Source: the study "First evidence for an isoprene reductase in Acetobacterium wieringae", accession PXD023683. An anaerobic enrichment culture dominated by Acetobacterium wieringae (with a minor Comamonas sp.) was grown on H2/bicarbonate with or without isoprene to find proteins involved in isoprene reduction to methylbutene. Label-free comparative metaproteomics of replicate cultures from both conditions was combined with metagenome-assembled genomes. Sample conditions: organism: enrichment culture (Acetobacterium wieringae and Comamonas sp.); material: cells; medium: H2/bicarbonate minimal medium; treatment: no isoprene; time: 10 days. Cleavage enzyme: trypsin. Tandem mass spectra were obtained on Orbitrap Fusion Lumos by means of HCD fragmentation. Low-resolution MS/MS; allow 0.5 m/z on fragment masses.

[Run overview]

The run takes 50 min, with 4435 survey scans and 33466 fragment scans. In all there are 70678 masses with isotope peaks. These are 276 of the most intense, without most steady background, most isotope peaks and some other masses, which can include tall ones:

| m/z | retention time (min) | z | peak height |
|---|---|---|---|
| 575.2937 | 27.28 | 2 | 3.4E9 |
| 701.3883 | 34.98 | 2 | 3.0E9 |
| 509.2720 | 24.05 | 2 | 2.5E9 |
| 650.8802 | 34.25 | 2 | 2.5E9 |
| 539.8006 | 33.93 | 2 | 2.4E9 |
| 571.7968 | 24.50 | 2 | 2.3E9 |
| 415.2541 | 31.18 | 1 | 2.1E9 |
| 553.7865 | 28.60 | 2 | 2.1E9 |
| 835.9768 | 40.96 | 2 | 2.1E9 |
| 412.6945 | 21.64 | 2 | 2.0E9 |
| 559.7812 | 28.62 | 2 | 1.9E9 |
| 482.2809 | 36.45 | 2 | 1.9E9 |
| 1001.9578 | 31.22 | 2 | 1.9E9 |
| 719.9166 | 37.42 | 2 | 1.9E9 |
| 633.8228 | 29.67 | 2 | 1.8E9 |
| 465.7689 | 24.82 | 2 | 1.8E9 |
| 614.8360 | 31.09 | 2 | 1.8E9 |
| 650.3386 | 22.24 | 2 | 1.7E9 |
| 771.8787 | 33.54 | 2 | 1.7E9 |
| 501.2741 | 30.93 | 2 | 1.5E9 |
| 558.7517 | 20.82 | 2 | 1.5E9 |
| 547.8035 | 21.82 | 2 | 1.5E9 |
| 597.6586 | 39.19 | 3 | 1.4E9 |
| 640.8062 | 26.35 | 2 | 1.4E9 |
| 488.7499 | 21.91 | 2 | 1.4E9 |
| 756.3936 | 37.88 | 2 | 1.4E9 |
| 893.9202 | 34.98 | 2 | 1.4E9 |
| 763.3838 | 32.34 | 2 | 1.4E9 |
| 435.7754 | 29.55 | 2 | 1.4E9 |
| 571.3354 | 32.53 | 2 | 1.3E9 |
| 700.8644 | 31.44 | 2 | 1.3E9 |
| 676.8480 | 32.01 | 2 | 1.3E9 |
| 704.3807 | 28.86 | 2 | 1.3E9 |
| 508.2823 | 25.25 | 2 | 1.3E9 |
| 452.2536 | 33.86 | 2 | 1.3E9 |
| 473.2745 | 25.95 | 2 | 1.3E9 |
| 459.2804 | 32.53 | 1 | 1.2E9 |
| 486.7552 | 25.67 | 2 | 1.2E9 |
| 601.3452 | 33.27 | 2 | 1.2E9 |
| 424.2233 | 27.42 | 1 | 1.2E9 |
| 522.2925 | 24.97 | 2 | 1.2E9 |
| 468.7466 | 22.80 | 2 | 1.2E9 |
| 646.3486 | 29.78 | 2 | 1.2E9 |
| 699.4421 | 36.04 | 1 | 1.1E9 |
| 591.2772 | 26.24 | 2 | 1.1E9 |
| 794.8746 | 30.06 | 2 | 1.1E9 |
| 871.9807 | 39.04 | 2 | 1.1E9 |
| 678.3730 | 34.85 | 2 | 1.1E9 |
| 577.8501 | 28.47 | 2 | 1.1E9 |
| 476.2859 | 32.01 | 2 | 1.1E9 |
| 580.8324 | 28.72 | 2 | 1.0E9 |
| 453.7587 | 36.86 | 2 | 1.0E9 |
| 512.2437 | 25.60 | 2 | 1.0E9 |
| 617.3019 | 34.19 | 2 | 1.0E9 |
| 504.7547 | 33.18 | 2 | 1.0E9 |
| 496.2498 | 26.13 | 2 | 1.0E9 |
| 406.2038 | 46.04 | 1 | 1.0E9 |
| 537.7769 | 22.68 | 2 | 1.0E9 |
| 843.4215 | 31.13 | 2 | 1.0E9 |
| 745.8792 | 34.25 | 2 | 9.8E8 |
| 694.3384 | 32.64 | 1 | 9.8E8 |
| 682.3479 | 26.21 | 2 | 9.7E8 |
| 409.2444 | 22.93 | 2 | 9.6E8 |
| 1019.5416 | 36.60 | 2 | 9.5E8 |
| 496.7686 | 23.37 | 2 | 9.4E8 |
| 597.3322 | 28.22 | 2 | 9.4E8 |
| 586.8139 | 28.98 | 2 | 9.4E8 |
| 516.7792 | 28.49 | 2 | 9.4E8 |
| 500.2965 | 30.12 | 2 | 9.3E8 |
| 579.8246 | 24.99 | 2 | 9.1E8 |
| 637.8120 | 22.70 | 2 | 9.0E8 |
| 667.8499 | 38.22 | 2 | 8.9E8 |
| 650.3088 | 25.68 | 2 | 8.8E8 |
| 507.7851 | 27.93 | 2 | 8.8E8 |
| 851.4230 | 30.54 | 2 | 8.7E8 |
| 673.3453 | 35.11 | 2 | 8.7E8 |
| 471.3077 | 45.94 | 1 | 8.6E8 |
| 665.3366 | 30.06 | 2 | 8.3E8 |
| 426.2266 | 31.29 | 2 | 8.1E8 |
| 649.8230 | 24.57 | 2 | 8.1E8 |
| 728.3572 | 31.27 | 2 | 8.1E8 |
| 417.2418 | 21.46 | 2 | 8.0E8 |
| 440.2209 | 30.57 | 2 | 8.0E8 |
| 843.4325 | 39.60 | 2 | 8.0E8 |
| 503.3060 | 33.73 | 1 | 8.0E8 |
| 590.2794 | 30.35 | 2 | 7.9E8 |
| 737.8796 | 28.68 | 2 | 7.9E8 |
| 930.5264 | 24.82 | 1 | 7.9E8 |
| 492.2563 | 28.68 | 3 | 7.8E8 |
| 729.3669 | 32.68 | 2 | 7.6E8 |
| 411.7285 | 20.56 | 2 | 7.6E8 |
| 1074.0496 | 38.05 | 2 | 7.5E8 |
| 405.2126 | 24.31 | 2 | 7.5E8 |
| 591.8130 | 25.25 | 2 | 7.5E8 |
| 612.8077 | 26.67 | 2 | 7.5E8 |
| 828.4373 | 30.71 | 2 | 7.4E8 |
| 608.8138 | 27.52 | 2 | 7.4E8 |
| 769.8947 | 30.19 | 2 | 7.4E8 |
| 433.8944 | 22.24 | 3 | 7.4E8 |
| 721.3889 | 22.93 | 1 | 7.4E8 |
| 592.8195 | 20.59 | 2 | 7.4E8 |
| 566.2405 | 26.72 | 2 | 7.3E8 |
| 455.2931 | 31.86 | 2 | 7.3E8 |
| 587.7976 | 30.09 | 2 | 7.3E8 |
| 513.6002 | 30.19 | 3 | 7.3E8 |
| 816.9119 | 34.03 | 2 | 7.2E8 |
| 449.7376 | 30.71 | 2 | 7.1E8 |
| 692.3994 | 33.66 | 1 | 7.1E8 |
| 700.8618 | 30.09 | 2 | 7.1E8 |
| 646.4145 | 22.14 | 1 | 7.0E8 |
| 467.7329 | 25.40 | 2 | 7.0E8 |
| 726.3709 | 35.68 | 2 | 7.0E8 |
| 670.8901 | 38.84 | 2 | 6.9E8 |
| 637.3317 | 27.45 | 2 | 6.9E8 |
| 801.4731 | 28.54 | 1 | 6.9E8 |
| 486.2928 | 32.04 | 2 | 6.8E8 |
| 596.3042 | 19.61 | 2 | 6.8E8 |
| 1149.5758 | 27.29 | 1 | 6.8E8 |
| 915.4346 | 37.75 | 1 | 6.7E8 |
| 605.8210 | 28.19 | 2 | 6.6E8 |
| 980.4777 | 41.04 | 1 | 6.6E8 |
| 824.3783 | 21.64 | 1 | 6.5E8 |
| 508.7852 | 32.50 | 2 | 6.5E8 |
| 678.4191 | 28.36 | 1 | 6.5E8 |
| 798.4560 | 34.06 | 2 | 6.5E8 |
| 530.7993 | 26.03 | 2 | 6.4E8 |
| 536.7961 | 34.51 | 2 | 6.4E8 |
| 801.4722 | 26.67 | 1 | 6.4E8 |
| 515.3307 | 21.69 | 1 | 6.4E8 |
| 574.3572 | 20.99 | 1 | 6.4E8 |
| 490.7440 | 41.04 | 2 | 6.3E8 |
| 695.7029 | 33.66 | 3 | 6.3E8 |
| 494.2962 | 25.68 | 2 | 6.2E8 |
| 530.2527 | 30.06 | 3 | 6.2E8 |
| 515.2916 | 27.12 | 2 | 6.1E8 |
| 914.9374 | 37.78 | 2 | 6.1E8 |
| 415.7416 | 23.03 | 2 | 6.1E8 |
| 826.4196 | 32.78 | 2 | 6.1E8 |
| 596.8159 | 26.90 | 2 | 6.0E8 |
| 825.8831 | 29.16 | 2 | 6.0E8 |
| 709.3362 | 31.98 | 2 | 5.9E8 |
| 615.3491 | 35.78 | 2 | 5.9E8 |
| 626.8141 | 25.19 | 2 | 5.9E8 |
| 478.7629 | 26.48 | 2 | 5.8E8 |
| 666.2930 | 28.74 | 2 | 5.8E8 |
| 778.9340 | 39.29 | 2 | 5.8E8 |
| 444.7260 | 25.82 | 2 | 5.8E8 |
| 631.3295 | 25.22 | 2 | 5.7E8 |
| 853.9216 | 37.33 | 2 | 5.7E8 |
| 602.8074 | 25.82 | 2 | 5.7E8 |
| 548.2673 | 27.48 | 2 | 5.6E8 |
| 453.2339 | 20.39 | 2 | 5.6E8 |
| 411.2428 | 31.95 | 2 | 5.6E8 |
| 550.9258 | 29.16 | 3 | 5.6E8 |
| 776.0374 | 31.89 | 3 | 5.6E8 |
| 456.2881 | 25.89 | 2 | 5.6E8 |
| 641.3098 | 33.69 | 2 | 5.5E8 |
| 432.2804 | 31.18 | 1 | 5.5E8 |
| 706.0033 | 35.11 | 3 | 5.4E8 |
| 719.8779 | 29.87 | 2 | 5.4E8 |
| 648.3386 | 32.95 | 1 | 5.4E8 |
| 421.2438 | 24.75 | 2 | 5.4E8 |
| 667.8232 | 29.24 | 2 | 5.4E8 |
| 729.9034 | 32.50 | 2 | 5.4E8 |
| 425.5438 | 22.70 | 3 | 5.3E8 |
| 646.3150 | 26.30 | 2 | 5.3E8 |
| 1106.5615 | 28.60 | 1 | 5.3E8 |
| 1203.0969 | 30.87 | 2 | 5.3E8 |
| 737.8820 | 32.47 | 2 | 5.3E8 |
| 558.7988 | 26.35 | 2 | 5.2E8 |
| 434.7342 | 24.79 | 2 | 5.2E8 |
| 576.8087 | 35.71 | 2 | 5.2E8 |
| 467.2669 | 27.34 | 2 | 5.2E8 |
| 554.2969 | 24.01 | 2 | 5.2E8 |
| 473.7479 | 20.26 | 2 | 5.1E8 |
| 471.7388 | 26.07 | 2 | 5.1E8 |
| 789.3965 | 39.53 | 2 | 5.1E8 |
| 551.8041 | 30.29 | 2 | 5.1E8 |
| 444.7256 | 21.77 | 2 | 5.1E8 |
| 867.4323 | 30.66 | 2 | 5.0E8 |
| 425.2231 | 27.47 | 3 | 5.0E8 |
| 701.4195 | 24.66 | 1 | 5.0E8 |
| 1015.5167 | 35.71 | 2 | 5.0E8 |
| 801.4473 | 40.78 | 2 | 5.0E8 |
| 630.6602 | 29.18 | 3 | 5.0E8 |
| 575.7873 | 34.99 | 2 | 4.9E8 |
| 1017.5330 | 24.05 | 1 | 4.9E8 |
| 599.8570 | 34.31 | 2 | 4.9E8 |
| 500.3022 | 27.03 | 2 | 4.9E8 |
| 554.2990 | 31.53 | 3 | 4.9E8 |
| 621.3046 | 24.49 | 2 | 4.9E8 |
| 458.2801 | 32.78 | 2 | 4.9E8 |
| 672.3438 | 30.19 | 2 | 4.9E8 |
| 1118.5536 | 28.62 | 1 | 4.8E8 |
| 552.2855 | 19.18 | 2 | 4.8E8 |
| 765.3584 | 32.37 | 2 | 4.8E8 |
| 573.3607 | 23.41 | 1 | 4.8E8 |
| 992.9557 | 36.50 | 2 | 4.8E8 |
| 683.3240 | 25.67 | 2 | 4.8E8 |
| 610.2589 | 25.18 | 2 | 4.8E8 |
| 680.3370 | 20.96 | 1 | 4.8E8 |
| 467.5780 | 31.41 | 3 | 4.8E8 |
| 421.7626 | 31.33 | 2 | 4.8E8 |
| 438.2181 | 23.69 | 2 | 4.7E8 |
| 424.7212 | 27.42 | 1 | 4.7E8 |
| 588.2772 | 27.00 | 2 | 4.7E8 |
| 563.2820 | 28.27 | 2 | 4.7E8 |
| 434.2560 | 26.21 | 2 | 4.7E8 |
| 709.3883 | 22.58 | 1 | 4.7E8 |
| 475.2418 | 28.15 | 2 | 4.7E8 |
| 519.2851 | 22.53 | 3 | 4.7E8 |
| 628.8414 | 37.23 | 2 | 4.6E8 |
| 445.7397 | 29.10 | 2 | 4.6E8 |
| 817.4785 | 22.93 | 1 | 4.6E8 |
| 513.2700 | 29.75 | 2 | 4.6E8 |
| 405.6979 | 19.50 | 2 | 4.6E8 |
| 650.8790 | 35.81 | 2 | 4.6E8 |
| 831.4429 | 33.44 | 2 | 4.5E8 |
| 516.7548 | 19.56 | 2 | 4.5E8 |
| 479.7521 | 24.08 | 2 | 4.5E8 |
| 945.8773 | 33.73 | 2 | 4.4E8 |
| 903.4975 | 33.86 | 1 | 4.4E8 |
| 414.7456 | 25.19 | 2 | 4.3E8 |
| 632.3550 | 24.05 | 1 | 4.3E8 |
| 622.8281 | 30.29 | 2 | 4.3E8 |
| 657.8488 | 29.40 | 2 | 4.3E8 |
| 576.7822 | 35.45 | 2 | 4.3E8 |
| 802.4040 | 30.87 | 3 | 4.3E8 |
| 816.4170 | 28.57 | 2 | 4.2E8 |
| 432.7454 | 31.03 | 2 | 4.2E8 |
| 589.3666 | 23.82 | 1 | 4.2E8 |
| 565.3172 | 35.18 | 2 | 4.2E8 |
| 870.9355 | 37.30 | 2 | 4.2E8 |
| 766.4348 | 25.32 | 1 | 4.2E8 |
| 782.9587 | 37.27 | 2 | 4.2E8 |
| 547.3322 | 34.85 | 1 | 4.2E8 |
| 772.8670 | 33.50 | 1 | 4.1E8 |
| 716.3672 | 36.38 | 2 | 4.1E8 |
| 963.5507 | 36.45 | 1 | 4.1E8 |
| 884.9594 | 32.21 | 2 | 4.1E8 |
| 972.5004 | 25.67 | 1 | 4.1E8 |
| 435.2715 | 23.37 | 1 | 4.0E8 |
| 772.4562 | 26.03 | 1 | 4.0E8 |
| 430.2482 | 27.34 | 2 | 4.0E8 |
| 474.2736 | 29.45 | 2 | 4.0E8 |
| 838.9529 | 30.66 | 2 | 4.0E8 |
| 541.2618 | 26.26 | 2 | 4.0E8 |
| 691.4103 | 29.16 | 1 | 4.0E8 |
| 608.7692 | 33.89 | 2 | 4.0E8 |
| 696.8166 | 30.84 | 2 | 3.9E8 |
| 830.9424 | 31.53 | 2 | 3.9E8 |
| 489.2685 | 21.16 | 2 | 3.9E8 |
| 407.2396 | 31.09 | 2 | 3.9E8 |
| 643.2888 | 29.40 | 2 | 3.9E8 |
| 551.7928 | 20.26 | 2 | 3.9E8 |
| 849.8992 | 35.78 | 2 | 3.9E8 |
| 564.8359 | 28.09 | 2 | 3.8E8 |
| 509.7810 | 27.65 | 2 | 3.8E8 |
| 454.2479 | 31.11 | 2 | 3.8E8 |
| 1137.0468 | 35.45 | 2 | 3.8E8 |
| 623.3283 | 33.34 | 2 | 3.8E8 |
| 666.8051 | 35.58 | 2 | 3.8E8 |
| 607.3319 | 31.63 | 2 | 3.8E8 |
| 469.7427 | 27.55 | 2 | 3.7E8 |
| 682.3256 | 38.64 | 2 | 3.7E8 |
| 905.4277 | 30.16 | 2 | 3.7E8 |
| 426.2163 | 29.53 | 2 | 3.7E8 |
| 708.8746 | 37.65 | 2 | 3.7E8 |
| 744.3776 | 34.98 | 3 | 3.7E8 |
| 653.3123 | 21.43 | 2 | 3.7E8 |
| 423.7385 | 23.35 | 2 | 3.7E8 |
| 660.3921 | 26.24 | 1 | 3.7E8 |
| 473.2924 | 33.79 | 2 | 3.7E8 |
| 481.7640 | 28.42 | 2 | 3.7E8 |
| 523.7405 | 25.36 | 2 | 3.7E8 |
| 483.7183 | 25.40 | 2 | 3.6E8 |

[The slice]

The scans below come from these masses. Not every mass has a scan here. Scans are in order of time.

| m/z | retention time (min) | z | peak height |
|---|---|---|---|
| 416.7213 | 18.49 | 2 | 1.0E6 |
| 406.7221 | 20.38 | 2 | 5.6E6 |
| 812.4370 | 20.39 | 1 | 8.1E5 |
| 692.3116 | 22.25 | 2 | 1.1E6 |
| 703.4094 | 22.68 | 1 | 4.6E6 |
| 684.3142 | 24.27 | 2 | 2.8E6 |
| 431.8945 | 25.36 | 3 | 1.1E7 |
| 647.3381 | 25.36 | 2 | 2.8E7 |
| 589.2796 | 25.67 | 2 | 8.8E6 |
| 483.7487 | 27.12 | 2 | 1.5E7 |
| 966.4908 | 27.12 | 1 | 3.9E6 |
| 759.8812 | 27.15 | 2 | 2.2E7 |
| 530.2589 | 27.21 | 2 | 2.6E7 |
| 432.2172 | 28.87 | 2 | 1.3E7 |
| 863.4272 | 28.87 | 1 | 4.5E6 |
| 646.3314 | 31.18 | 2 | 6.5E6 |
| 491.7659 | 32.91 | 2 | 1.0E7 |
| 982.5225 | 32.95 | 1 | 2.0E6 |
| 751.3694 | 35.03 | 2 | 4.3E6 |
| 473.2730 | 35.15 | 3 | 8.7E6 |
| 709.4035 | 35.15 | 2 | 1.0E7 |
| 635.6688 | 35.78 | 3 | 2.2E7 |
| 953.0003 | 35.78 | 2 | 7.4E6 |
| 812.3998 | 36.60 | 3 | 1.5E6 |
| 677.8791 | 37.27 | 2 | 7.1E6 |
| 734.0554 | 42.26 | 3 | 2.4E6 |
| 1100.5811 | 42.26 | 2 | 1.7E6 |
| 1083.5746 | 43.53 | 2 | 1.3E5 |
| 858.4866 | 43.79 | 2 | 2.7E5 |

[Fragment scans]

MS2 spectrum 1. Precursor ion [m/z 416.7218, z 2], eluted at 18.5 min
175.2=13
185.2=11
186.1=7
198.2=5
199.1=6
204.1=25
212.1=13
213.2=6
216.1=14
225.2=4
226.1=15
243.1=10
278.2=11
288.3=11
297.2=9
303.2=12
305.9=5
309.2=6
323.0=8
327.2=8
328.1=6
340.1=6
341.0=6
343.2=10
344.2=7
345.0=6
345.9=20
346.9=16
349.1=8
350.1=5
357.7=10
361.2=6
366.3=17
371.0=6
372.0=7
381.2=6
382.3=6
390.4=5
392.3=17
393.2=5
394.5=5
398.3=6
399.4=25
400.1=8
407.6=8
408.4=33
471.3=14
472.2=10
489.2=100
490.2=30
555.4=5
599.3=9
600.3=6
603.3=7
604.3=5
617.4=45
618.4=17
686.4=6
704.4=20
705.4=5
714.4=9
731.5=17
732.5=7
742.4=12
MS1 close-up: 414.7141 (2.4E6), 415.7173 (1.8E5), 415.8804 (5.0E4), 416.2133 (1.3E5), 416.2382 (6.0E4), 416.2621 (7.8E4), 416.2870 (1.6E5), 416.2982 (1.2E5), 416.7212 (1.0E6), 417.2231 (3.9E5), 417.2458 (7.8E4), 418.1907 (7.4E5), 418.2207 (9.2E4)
Peak assignments:
198.2,b2-H2O
199.1,b2-NH3
216.1,b2
278.2,y2
309.2,y5^2
327.2,b3-NH3
366.3,y6^2
392.3,y3
393.2,y3 13C
489.2,y4
490.2,y4 13C
555.4,b5
617.4,y5
618.4,y5 13C
686.4,b6
714.4,y6-NH3
731.5,y6
732.5,y6 13C
Peptide: TNKPNMK
Confidence: very likely

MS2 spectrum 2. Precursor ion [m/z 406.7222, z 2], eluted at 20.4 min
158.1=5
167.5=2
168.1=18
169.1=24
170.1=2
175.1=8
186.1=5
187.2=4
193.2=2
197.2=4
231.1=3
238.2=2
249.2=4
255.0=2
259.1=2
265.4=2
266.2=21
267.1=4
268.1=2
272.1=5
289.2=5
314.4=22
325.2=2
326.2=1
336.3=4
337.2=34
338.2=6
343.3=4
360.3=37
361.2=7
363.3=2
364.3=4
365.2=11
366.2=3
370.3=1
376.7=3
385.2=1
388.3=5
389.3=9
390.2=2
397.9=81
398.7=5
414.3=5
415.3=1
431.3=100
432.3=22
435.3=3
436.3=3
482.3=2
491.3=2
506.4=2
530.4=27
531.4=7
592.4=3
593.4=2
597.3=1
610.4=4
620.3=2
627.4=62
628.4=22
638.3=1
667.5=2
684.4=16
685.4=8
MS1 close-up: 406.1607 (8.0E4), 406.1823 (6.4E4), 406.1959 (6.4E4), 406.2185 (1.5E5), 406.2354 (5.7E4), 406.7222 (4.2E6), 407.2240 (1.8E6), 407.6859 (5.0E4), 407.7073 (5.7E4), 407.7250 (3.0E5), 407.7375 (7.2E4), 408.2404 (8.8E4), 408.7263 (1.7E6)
Peak assignments:
168.1,b2-H2O
169.1,b2-NH3
175.1,y1
186.1,b2
266.2,b3-NH3
289.2,y2
314.4,y6^2
360.3,y3
361.2,y3 13C
364.3,b4-H2O
365.2,b4-NH3
366.2,b4-NH3 13C
397.9,parent-H2O^2
414.3,y4-NH3
415.3,y4-NH3 13C
431.3,y4
432.3,y4 13C
435.3,b5-H2O
436.3,b5-NH3
506.4,b6-H2O
530.4,y5
531.4,y5 13C
620.3,b7-H2O
627.4,y6
628.4,y6 13C
684.4,y7
685.4,y7 13C
Peptide: QGPVAANR
Confidence: near certain

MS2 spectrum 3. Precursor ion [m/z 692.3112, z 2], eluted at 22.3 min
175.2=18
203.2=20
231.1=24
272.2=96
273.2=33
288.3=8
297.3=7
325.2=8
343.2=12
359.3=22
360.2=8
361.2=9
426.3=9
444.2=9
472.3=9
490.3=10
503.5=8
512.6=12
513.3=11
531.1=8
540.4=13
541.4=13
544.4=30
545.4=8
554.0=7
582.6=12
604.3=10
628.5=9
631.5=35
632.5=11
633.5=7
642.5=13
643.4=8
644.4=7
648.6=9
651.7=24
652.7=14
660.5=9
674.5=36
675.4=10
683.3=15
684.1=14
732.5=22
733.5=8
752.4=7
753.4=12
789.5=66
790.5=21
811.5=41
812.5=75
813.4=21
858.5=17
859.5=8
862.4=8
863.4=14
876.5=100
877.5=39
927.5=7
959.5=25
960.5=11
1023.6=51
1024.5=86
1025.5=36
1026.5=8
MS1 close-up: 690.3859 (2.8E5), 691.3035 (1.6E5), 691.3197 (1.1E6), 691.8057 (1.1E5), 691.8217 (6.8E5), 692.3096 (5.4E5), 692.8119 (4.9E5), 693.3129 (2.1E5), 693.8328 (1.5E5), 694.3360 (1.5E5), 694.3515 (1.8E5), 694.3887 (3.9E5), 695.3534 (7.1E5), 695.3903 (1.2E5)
Peak assignments:
175.2,y1 or a2
203.2,b2
288.3,y2
343.2,b4-H2O
359.3,y3
361.2,b4
490.3,b5-H2O
512.6,y10^2
544.4,y5
545.4,y5 13C
554.0,y11-H2O^2
631.5,y6
632.5,y6 13C
683.3,parent-H2O^2
732.5,y7
733.5,y7 13C
753.4,b8
789.5,y8
790.5,y8 13C
858.5,y9-H2O
876.5,y9
877.5,y9 13C
1023.6,y10
Peptide: SN[+0.9840]GTM[+15.9949]SGTSGQALR
Confidence: near certain

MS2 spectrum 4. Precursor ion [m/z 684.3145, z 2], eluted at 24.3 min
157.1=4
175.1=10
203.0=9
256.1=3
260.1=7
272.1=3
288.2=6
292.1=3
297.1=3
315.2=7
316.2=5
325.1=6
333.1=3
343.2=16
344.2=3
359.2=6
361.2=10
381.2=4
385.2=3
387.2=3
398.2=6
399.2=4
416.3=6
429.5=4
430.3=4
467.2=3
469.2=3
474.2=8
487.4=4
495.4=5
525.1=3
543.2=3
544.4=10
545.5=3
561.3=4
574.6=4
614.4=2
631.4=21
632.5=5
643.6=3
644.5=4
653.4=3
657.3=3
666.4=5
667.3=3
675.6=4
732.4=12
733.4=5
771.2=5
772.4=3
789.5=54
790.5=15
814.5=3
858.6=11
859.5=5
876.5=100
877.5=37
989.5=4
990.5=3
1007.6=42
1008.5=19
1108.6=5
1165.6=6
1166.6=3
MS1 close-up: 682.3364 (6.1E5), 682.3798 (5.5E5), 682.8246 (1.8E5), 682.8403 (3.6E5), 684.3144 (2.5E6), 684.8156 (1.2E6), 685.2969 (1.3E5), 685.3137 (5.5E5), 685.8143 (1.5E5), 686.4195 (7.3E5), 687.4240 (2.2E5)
Against scan 3, the neutral mass is about 15.99 Da lighter. Shared peaks include that scan's b4, y2, y3, y5, y6, y7, y8 and y9. Shifted by that mass: scan 3's y10 to 1007.6.
Peak assignments:
157.1,y1-H2O
175.1,y1 or a2
203.0,b2
260.1,b3
288.2,y2
333.1,a4
343.2,b4-H2O
359.2,y3
361.2,b4
469.2,y4-H2O
474.2,b5-H2O
487.4,y4
544.4,y5
545.5,y5 13C
561.3,b6-H2O
614.4,y6-NH3
631.4,y6
632.5,y6 13C
732.4,y7
733.4,y7 13C
789.5,y8
790.5,y8 13C
876.5,y9
877.5,y9 13C
989.5,y10-H2O
1007.6,y10
1008.5,y10 13C
1108.6,y11
1165.6,y12
1166.6,y12 13C
Peptide: SN[+0.9840]GTMSGTSGQALR
Confidence: near certain

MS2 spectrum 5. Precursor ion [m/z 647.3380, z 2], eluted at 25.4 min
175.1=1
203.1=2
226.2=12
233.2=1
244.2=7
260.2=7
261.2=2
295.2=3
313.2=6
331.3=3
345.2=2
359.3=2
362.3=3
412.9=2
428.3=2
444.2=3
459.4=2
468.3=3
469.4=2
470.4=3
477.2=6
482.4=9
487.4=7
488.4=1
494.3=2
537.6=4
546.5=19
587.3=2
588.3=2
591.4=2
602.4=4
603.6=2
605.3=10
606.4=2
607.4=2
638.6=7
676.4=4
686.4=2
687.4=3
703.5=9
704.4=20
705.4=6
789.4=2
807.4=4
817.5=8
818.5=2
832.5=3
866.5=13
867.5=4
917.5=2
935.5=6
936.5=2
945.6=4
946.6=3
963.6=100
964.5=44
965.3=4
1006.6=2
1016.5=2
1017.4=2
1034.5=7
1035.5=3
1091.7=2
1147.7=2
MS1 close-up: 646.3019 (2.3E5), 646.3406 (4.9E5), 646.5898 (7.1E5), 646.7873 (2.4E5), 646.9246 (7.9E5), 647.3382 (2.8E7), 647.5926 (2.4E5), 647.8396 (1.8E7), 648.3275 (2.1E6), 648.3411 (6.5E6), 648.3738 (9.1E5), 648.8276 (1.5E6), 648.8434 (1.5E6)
Peak assignments:
175.1,a2
203.1,b2
260.2,y2
313.2,b3-H2O
331.3,b3
359.3,y3
428.3,b4
470.4,y4-NH3
482.4,y8^2
487.4,y4
488.4,y4 13C
546.5,y9^2
591.4,b5
602.4,y5
686.4,y6-NH3
703.5,y6
789.4,b7-H2O
807.4,b7
866.5,y7
867.5,y7 13C
917.5,b8-H2O
935.5,b8
936.5,b8 13C
945.6,y8-H2O
963.6,y8
964.5,y8 13C
1016.5,b9-H2O
1017.4,b9-NH3
1034.5,b9
1035.5,b9 13C
1091.7,y9
1147.7,b10
Peptide: SDKPYTDQVIK
Confidence: near certain

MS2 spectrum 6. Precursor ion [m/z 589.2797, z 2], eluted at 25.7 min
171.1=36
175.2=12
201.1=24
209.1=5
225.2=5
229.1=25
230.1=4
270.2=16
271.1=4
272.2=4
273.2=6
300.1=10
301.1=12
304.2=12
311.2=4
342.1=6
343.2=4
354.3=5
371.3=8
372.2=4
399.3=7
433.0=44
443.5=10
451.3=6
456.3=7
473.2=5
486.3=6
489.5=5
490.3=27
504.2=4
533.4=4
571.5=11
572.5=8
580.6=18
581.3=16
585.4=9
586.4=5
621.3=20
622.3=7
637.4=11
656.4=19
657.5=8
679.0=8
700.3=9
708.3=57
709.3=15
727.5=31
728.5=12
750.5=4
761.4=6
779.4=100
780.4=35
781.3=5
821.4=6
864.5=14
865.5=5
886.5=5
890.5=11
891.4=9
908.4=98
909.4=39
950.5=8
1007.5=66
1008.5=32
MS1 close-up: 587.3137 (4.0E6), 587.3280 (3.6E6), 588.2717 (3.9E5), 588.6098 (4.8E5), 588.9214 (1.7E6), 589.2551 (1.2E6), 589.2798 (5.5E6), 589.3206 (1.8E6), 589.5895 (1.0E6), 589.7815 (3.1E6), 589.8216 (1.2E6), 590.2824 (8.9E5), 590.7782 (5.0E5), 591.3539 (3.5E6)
Peak assignments:
171.1,b2
175.2,y1
270.2,b3
304.2,y2
311.2,y5^2
371.3,a4
399.3,b4
473.2,y4-NH3
490.3,y4
504.2,y9^2
580.6,parent-H2O^2
621.3,y5
622.3,y5 13C
708.3,y6
709.3,y6 13C
761.4,y7-H2O
779.4,y7
780.4,y7 13C
890.5,y8-H2O
908.4,y8
909.4,y8 13C
1007.5,y9
1008.5,y9 13C
Peptide: AVVEASMGEER
Confidence: near certain

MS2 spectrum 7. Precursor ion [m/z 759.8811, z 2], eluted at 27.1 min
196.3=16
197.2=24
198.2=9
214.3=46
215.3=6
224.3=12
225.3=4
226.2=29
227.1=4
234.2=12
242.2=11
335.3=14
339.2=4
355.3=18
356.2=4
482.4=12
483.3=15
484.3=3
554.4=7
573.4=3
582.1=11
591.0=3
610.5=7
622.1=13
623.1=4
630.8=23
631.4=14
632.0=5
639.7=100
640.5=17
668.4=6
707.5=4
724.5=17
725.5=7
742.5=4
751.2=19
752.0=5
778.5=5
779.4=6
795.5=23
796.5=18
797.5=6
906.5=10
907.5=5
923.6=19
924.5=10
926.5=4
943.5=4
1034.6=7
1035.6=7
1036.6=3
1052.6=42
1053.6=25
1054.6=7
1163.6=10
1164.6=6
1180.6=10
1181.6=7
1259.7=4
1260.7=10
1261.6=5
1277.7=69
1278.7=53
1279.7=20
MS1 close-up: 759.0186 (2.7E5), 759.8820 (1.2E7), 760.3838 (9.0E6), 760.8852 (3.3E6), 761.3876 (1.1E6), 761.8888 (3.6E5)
Peak assignments:
214.3,a2
224.3,b2-H2O
234.2,y2
242.2,b2
335.3,y3
339.2,b3
482.4,y4
582.1,y10-H2O^2
591.0,y10^2
610.5,y5
639.7,y11^2
724.5,y6 or b6
751.2,parent-H2O^2
795.5,y7 or b7
906.5,y8-NH3
907.5,y8-NH3 13C
923.6,y8
924.5,y8 13C
1034.6,y9-H2O
1052.6,y9
1053.6,y9 13C
1163.6,y10-NH3
1164.6,y10-NH3 13C
1180.6,y10
1181.6,y10 13C
1259.7,y11-H2O
1260.7,y11-NH3
1261.6,y11-NH3 13C
1277.7,y11
1278.7,y11 13C
Peptide: QLPQEQANQFTSK
Confidence: near certain

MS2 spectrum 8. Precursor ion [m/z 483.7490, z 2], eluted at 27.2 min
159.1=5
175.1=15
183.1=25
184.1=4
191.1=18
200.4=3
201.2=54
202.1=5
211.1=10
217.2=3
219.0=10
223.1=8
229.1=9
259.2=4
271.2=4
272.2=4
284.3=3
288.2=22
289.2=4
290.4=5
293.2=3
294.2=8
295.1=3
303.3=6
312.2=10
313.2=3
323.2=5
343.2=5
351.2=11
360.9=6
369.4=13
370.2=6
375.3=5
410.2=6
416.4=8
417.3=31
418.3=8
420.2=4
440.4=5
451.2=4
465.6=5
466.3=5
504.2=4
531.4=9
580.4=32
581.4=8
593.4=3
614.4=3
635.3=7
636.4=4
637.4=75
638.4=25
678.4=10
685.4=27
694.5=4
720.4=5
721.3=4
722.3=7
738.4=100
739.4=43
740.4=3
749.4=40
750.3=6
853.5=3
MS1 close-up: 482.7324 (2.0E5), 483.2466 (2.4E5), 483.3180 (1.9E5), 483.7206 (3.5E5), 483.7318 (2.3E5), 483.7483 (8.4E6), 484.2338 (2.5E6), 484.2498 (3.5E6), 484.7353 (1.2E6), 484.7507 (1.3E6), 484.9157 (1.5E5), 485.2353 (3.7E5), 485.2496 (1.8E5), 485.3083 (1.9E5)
Peak assignments:
175.1,y1
201.2,a2
211.1,b2-H2O
229.1,b2
271.2,y2-NH3
288.2,y2
312.2,b3-H2O
417.3,y3
418.3,y3 13C
580.4,y4
581.4,y4 13C
637.4,y5
638.4,y5 13C
720.4,y6-H2O
738.4,y6
739.4,y6 13C
Peptide: EVTGYEIR
Confidence: very likely

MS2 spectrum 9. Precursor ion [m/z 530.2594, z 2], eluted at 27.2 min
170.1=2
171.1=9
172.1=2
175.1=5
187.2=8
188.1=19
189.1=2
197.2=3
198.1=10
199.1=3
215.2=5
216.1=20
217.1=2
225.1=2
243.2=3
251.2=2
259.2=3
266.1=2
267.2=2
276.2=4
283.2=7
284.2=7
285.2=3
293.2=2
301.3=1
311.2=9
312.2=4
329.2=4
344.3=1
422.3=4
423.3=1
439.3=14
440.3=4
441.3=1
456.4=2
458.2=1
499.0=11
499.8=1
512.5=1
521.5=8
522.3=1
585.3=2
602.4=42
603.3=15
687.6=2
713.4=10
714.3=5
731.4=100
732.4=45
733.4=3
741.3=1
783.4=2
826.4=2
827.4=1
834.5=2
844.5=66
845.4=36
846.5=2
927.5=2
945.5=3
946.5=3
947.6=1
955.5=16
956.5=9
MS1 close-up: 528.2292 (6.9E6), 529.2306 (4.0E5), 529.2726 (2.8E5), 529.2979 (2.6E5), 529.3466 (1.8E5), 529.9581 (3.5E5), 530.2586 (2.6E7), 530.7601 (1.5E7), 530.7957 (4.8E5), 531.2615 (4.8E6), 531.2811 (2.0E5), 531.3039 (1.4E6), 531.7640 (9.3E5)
Peak assignments:
175.1,y1
188.1,a2
198.1,b2-H2O
216.1,b2
259.2,y2-NH3
276.2,y2
311.2,b3-H2O
329.2,b3
422.3,y3-NH3
423.3,y3-NH3 13C
439.3,y3
585.3,y4-NH3
602.4,y4
713.4,y5-H2O
731.4,y5
732.4,y5 13C
844.5,y6
845.4,y6 13C
945.5,y7
Peptide: NTIEYYTR
Confidence: near certain

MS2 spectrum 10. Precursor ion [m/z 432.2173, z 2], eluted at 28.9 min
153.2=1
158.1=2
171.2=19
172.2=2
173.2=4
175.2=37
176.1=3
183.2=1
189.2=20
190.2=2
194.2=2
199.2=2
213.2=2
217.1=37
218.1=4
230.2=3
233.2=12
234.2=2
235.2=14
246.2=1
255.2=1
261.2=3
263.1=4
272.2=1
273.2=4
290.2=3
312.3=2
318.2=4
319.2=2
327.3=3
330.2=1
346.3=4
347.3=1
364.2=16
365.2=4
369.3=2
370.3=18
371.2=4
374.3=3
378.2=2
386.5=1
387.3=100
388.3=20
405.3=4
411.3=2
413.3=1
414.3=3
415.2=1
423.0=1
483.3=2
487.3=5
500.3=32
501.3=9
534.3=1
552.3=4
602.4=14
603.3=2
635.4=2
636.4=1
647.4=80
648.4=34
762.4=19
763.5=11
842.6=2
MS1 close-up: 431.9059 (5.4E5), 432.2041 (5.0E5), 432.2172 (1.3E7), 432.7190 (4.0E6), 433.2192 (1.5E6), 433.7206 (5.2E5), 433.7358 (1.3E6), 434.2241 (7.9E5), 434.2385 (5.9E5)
Peak assignments:
158.1,y1-NH3
175.2,y1
189.2,a2
217.1,b2
273.2,y2-NH3
290.2,y2
346.3,b3-H2O
364.2,b3
365.2,b3 13C
369.3,y3-H2O
370.3,y3-NH3
371.2,y3-NH3 13C
387.3,y3
388.3,y3 13C
500.3,y4
501.3,y4 13C
647.4,y5
648.4,y5 13C
762.4,y6
763.5,y6 13C
Peptide: TDFIPDR
Confidence: near certain

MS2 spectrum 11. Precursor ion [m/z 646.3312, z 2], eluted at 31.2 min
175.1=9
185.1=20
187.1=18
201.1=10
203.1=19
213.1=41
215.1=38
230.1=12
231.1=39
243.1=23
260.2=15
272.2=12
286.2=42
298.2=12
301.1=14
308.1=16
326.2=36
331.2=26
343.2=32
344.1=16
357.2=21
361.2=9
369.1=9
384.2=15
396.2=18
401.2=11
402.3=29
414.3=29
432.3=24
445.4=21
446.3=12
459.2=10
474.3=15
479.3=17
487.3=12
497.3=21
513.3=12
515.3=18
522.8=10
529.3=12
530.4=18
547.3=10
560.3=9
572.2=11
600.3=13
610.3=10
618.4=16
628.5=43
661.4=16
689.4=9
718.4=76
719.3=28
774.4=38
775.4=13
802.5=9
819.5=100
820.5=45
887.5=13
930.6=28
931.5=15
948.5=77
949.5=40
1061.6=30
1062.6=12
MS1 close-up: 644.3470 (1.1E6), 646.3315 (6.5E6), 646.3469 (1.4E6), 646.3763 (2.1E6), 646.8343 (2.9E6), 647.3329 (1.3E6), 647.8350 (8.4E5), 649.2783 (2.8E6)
Peak assignments:
203.1,a2
213.1,b2-H2O
231.1,b2
260.2,y2
326.2,b3-H2O
331.2,y3
384.2,y4-H2O
402.3,y4
445.4,a4
513.3,y5-NH3
530.4,y5
661.4,y6
718.4,y7
719.3,y7 13C
802.5,y8-NH3
819.5,y8
820.5,y8 13C
948.5,y9
949.5,y9 13C
1061.6,y10
1062.6,y10 13C
Peptide: ETIETGMQAALK
Confidence: near certain

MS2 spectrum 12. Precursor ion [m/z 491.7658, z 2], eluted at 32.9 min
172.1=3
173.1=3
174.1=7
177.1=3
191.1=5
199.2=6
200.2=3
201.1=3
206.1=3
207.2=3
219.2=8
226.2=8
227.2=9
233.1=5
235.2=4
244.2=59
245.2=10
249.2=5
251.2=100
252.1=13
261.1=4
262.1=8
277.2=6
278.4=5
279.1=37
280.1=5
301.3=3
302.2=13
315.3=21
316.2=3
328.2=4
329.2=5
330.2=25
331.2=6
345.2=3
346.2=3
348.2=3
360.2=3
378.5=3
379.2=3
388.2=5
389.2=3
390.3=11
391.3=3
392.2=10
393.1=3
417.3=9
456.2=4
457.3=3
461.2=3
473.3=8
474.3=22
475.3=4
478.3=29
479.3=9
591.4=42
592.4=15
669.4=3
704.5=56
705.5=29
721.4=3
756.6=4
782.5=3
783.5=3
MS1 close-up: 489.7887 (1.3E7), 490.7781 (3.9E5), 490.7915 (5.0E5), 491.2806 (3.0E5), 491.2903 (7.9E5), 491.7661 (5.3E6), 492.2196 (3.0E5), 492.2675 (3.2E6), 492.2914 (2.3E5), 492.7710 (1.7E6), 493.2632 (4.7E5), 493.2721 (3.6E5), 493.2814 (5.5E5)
Peak assignments:
226.2,y2-H2O
227.2,y2-NH3
244.2,y2
251.2,a2
261.1,b2-H2O
279.1,b2
315.3,y3
392.2,b3
393.1,b3 13C
478.3,y4
479.3,y4 13C
591.4,y5
592.4,y5 13C
704.5,y6
705.5,y6 13C
721.4,b6-H2O
Peptide: DYLIYAPK
Confidence: near certain

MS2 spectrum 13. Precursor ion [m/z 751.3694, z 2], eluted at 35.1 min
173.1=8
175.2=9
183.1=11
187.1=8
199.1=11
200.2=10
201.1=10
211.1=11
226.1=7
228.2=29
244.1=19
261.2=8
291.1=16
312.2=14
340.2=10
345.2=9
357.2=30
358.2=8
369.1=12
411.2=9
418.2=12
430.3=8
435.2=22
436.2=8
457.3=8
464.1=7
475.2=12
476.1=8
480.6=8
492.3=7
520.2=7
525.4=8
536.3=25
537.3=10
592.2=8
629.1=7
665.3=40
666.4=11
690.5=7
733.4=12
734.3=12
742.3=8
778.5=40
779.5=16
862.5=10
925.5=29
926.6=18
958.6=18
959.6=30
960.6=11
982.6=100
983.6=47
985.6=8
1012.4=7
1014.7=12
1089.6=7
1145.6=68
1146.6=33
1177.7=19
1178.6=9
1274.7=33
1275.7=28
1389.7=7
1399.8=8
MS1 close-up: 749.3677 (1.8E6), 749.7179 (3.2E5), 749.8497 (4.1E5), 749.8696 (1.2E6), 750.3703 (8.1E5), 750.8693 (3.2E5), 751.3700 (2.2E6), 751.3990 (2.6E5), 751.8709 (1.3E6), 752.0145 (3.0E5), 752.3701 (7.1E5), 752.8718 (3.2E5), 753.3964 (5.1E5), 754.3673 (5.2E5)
Peak assignments:
175.2,y1
211.1,b2-NH3
228.2,b2
340.2,b3-NH3
357.2,b3
358.2,b3 13C
418.2,y3-NH3
435.2,y3
436.2,y3 13C
492.3,a4
520.2,b4
536.3,y4
537.3,y4 13C
629.1,y10-H2O^2
665.3,y5
666.4,y5 13C
742.3,parent-H2O^2
778.5,y6
779.5,y6 13C
925.5,y7
926.6,y7 13C
982.6,y8
983.6,y8 13C
1145.6,y9
1146.6,y9 13C
1274.7,y10
1275.7,y10 13C
Peptide: LNEYGFIETPYR
Confidence: near certain

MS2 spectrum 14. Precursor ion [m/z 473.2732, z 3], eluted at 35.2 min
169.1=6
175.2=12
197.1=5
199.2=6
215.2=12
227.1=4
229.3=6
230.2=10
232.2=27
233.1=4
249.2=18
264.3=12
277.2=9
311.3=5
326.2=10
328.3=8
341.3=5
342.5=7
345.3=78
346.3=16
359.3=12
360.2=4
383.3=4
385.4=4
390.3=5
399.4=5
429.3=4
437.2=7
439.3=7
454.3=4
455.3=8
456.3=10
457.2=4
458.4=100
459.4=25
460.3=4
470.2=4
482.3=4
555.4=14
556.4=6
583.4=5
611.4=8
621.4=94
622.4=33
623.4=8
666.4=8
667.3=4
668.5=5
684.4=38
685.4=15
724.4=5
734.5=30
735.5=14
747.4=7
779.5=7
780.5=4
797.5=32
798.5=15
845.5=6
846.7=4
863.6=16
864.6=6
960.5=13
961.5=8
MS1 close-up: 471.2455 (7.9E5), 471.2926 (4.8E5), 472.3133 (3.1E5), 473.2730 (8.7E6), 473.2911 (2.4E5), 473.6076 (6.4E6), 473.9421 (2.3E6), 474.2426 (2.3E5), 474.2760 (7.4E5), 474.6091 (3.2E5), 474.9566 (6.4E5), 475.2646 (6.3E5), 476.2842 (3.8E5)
Peak assignments:
175.2,y1
215.2,y2-NH3
230.2,b2
232.2,y2
311.3,y5^2
328.3,y3-NH3
341.3,b3-H2O
345.3,y3
359.3,b3
360.2,b3 13C
399.4,b7^2
439.3,b4-NH3
456.3,b4
457.2,b4 13C
458.4,y4
459.4,y4 13C
555.4,b5
556.4,b5 13C
621.4,y5
666.4,b6-H2O
667.3,b6-H2O 13C
684.4,b6
685.4,b6 13C
734.5,y6
735.5,y6 13C
779.5,b7-H2O
797.5,b7
798.5,b7 13C
845.5,y7-H2O
846.7,y7-H2O 13C
863.6,y7
864.6,y7 13C
960.5,b8
961.5,b8 13C
Peptide: TKEPVELYLLGR
Confidence: near certain

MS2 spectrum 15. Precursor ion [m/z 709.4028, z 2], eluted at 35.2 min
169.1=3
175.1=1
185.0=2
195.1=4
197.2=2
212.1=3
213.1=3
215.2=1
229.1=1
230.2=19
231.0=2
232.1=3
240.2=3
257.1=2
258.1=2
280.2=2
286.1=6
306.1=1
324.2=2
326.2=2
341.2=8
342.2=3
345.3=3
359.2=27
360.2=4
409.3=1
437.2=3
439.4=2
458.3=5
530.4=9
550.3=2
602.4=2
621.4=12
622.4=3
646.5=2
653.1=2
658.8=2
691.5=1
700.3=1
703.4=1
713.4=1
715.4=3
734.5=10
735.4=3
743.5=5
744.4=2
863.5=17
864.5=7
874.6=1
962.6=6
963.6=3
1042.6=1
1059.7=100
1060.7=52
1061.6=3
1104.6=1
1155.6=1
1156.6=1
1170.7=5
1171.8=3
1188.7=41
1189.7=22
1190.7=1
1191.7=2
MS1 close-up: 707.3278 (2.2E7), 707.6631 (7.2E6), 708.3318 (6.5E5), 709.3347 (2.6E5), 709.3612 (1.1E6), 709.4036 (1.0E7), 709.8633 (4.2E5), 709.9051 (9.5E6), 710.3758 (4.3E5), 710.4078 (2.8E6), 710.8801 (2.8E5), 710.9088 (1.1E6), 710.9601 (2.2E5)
The same neutral mass as scan 14, at another charge and at about the same time. Shared peaks include scan 14's b2, b3, y2, y3, y4, y5, y6 and y7.
Peak assignments:
212.1,b2-H2O
213.1,b2-NH3
230.2,b2
232.1,y2
341.2,b3-H2O
345.3,y3
359.2,b3
360.2,b3 13C
439.4,b4-NH3
458.3,y4
530.4,y9^2
621.4,y5
622.4,y5 13C
658.8,y11^2
734.5,y6
735.4,y6 13C
863.5,y7
864.5,y7 13C
962.6,y8
963.6,y8 13C
1059.7,y9
1060.7,y9 13C
1170.7,y10-H2O
1171.8,y10-H2O 13C
1188.7,y10
1189.7,y10 13C
Peptide: TKEPVELYLLGR
Confidence: near certain

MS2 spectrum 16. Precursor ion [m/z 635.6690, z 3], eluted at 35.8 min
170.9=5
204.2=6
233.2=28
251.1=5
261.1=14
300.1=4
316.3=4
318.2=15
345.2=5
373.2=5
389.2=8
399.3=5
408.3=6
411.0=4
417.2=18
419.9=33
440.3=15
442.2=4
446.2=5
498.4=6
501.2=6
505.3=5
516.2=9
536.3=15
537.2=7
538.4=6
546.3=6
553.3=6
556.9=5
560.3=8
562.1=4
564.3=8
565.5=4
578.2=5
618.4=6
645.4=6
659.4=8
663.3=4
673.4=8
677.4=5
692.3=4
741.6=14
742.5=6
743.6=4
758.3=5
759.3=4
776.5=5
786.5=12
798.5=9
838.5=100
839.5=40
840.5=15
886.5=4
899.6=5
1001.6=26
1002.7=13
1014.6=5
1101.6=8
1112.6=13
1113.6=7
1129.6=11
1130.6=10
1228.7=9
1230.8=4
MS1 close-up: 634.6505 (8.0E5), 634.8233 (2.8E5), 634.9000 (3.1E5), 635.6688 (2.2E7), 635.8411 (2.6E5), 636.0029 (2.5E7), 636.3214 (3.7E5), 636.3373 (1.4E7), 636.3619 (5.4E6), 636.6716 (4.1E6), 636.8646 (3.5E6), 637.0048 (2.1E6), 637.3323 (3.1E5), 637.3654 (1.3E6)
Peak assignments:
204.2,y2
233.2,a2
261.1,b2
419.9,y8^2
440.3,y4
501.2,y9^2
536.3,y5-NH3
537.2,y5-NH3 13C
553.3,y5
560.3,b5-H2O
578.2,b5
659.4,b6-H2O
677.4,b6
741.6,y7
742.5,y7 13C
776.5,b7
838.5,y8
839.5,y8 13C
886.5,b8-H2O
1001.6,y9
1002.7,y9 13C
1112.6,y10-NH3
1113.6,y10-NH3 13C
1129.6,y10
1228.7,y11
Peptide: IFTTDVVQYPGMIHVGK
Confidence: near certain

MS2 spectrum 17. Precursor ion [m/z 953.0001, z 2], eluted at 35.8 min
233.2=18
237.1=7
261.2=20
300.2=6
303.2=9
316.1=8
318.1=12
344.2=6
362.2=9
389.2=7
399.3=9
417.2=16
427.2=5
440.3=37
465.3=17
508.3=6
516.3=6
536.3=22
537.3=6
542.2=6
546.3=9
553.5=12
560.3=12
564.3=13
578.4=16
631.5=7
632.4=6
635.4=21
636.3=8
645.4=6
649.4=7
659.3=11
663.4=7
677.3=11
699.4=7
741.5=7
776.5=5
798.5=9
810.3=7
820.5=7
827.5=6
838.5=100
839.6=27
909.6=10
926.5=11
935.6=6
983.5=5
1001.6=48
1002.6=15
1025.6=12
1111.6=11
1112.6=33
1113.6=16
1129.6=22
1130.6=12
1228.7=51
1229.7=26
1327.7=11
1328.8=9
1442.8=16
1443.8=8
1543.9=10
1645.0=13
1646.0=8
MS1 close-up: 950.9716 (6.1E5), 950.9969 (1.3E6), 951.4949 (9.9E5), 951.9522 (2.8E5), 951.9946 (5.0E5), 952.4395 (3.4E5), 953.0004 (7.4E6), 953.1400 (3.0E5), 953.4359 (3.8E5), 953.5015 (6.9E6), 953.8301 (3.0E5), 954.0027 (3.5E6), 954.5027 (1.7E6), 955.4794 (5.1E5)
Same neutral mass as scan 16, in a different charge state and at about the same time. Shared peaks include scan 16's b7, y4, y5, y7, y8, y9, y10 and y11.
Peak assignments:
233.2,a2
261.2,b2
303.2,y3
344.2,b3-H2O
362.2,b3
440.3,y4
536.3,y5-NH3
537.3,y5-NH3 13C
553.5,y5
560.3,b5-H2O
578.4,b5
649.4,a6
659.3,b6-H2O
677.3,b6
741.5,y7
776.5,b7
820.5,y8-H2O
838.5,y8
839.6,y8 13C
983.5,y9-H2O
1001.6,y9
1002.6,y9 13C
1111.6,y10-H2O
1112.6,y10-NH3
1113.6,y10-NH3 13C
1129.6,y10
1130.6,y10 13C
1228.7,y11
1229.7,y11 13C
1327.7,y12
1328.8,y12 13C
1442.8,y13
1443.8,y13 13C
1543.9,y14
1645.0,y15
1646.0,y15 13C
Peptide: IFTTDVVQYPGMIHVGK
Confidence: near certain

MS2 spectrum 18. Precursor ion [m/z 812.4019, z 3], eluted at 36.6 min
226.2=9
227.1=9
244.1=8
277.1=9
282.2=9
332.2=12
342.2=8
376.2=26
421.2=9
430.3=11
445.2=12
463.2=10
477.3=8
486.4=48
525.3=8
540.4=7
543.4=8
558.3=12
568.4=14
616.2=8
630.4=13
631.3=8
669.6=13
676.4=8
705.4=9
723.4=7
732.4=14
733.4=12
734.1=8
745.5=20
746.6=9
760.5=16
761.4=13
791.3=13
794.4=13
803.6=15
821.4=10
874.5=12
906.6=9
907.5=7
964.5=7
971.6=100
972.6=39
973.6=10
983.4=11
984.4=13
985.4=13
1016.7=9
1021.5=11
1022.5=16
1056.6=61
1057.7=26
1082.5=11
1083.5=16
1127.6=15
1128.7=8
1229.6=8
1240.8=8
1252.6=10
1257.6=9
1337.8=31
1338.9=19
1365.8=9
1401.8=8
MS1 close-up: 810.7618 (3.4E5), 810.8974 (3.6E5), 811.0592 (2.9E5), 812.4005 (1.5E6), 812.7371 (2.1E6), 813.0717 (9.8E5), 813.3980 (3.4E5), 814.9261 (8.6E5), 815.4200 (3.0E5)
Peak assignments:
342.2,y3-NH3
421.2,b4
430.3,y4
486.4,y9^2
543.4,y5
568.4,b12^2
630.4,y6
676.4,b7
705.4,a8
745.5,y7
746.6,y7 13C
874.5,y8
971.6,y9
972.6,y9 13C
1016.7,b11-H2O
1365.8,b14
1401.8,y13
Peptide: EGAYIAAGSTITDDVPEDSLAIAR
Confidence: very likely

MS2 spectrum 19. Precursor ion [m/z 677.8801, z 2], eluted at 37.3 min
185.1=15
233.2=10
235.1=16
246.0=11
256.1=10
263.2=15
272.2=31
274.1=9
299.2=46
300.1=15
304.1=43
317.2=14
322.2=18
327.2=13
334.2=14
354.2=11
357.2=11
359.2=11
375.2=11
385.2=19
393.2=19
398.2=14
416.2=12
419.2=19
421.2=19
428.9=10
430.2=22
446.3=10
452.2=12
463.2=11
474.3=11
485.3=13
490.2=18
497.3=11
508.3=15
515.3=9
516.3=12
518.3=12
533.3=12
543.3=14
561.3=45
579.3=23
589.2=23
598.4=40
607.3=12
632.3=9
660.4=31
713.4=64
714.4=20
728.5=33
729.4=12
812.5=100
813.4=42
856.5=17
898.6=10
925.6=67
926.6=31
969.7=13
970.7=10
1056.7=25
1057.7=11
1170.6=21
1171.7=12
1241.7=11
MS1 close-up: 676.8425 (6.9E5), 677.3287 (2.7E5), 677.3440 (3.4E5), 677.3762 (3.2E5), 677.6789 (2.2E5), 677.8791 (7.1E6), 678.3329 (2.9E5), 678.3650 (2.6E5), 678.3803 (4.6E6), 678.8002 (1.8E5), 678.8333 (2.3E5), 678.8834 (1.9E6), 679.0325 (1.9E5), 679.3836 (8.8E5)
Peak assignments:
185.1,b2
272.2,y2
299.2,b3
354.2,y3-NH3
357.2,y6^2
430.2,b4
485.3,y4
515.3,a5
543.3,b5
598.4,y5
713.4,y6
714.4,y6 13C
812.5,y7
813.4,y7 13C
925.6,y8
926.6,y8 13C
1056.7,y9
1057.7,y9 13C
1170.6,y10
1171.7,y10 13C
1241.7,y11
Peptide: IANMLVDINVPR
Confidence: near certain

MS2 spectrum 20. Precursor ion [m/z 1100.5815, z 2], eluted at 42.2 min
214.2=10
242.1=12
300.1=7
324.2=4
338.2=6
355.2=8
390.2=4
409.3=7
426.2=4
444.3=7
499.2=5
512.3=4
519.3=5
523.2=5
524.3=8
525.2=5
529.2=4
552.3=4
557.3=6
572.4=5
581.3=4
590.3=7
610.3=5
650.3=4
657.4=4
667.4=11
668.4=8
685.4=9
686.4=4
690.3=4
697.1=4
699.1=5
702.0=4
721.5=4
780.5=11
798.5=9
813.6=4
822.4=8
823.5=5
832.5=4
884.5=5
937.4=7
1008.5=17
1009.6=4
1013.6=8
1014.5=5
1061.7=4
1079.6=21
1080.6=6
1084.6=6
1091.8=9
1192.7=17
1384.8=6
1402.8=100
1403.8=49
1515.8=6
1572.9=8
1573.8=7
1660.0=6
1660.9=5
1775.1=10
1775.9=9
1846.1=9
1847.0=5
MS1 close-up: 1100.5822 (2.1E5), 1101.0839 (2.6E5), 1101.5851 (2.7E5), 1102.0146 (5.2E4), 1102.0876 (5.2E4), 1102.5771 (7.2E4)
Peak assignments:
214.2,a2
242.1,b2
338.2,b3-NH3
355.2,b3
390.2,y4
409.3,b4-NH3
519.3,y5
523.2,b5-H2O
524.3,b5-NH3
572.4,y6-H2O
590.3,y6
610.3,b6-H2O
657.4,a7
667.4,b7-H2O
685.4,b7
686.4,b7 13C
702.0,y14^2
721.5,y7
780.5,b8-H2O
798.5,b8
822.4,y8
823.5,y8 13C
937.4,y9
1008.5,y10 or b10
1061.7,y11-H2O
1079.6,y11
1080.6,y11 13C
1091.8,parent-H2O^2
1192.7,b12 or y12
1384.8,y14-H2O
1402.8,y14
1403.8,y14 13C
1515.8,y15
1572.9,y16
1573.8,y16 13C
1660.0,y17
1660.9,y17 13C
1775.1,y18
1775.9,y18 13C
1846.1,y19
1847.0,y19 13C
Peptide: QILADSGLPIIAADTMAEAATK
Confidence: near certain

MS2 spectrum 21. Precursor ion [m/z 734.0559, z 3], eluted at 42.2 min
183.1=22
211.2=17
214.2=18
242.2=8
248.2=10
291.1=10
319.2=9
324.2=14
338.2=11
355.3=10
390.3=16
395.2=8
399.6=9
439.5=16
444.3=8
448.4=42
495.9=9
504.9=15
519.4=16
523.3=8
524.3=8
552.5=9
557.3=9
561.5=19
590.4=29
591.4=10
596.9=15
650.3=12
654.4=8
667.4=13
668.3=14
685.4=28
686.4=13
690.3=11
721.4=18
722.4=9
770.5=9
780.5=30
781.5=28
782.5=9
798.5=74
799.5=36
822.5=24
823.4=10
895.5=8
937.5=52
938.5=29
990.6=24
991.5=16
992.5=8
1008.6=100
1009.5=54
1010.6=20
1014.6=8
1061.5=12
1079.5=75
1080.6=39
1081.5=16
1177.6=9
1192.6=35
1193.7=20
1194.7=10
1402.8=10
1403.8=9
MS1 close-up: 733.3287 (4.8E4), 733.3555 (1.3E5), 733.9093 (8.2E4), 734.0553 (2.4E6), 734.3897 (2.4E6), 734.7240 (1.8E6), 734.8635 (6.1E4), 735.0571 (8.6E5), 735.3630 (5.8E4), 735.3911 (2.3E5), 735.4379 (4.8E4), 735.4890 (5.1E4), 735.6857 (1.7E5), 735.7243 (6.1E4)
The same neutral mass as scan 20, at another charge and at about the same time. Recurring here: scan 20's y4, y5, y6, y7, y8, y9, y11 and y14.
Peak assignments:
214.2,a2
242.2,b2
248.2,y2
319.2,y3
338.2,b3-NH3
355.3,b3
390.3,y4
448.4,b9^2
504.9,y10^2 or b10^2
519.4,y5
523.3,b5-H2O
524.3,b5-NH3
552.5,b11-H2O^2
561.5,b11^2
590.4,y6
591.4,y6 13C
596.9,y12^2 or b12^2
667.4,b7-H2O
685.4,b7
686.4,b7 13C
721.4,y7
722.4,y7 13C
780.5,b8-H2O
798.5,b8
799.5,b8 13C
822.5,y8
823.4,y8 13C
895.5,b9
937.5,y9
938.5,y9 13C
990.6,b10-H2O
1008.6,y10 or b10
1061.5,y11-H2O
1079.5,y11
1080.6,y11 13C
1192.6,y12
1193.7,y12 13C
1402.8,y14
1403.8,y14 13C
Peptide: QILADSGLPIIAADTMAEAATK
Confidence: near certain

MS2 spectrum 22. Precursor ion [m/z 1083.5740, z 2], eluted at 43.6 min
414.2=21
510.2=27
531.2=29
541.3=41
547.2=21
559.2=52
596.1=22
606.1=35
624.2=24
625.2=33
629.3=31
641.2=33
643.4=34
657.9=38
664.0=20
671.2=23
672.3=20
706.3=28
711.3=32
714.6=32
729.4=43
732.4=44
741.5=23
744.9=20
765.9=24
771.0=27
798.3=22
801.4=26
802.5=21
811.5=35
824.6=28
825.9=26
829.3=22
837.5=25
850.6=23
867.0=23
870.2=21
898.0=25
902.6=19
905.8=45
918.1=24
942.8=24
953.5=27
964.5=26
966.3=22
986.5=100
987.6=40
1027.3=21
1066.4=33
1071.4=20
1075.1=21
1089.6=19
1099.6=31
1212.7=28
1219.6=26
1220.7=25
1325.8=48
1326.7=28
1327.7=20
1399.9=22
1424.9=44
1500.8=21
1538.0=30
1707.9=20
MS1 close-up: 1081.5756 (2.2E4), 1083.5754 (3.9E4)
Peak assignments:
541.3,b5-NH3
559.2,y5
629.3,b6
801.4,y7
986.5,y9
987.6,y9 13C
1099.6,y10
1212.7,y11
1219.6,b12-H2O
1220.7,b12-H2O 13C
1325.8,y12
1326.7,y12 13C
1424.9,y13
1538.0,y14
Peptide: AQDENALVLLLGQELPESAR
Confidence: very likely

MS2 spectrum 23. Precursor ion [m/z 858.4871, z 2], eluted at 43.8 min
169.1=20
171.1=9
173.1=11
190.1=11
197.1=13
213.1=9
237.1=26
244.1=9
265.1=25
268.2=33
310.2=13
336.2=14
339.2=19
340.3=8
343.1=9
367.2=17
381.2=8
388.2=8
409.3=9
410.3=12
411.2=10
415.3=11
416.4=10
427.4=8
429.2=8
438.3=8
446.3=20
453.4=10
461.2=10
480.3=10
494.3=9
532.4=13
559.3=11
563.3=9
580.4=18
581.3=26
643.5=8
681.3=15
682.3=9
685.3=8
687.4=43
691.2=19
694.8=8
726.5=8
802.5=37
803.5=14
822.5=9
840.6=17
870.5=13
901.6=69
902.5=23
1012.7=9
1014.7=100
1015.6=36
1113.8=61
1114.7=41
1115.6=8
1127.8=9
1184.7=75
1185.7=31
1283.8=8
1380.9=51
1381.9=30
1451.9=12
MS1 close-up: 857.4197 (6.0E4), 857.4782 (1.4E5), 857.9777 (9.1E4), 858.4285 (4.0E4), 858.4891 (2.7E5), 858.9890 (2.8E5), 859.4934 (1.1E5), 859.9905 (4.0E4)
Peak assignments:
237.1,a2
265.1,b2
336.2,b3
415.3,b4-H2O
446.3,y4
532.4,b5
559.3,y5
687.4,y6
691.2,y13^2
726.5,y14^2
802.5,y7
803.5,y7 13C
901.6,y8
902.5,y8 13C
1014.7,y9
1015.6,y9 13C
1113.8,y10
1114.7,y10 13C
1184.7,y11
1185.7,y11 13C
1283.8,y12
1380.9,y13
1381.9,y13 13C
1451.9,y14
Peptide: TYAPVAVLVDQLGTIR
Confidence: near certain

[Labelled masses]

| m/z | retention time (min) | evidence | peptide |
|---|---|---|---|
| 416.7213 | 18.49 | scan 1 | TNKPNMK |
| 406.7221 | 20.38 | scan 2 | QGPVAANR |
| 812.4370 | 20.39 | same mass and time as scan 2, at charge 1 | QGPVAANR |
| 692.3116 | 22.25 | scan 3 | SN[+0.9840]GTM[+15.9949]SGTSGQALR |
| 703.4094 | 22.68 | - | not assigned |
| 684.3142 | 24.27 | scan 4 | SN[+0.9840]GTMSGTSGQALR |
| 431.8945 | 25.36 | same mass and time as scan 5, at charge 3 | SDKPYTDQVIK |
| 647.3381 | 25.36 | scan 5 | SDKPYTDQVIK |
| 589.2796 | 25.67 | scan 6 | AVVEASMGEER |
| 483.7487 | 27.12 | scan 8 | EVTGYEIR |
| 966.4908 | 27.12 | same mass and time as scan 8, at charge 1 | EVTGYEIR |
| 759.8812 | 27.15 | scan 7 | QLPQEQANQFTSK |
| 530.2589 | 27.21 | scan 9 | NTIEYYTR |
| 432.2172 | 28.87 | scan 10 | TDFIPDR |
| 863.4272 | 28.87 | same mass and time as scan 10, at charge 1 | TDFIPDR |
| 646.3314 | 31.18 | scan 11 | ETIETGMQAALK |
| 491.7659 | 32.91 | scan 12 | DYLIYAPK |
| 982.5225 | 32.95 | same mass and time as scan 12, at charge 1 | DYLIYAPK |
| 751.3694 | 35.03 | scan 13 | LNEYGFIETPYR |
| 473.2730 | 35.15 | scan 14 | TKEPVELYLLGR |
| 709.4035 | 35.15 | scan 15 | TKEPVELYLLGR |
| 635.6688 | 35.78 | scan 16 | IFTTDVVQYPGMIHVGK |
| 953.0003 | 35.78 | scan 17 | IFTTDVVQYPGMIHVGK |
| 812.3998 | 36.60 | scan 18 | EGAYIAAGSTITDDVPEDSLAIAR |
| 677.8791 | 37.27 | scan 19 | IANMLVDINVPR |
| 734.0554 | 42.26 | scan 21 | QILADSGLPIIAADTMAEAATK |
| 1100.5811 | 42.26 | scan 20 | QILADSGLPIIAADTMAEAATK |
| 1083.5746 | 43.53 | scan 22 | AQDENALVLLLGQELPESAR |
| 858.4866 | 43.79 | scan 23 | TYAPVAVLVDQLGTIR |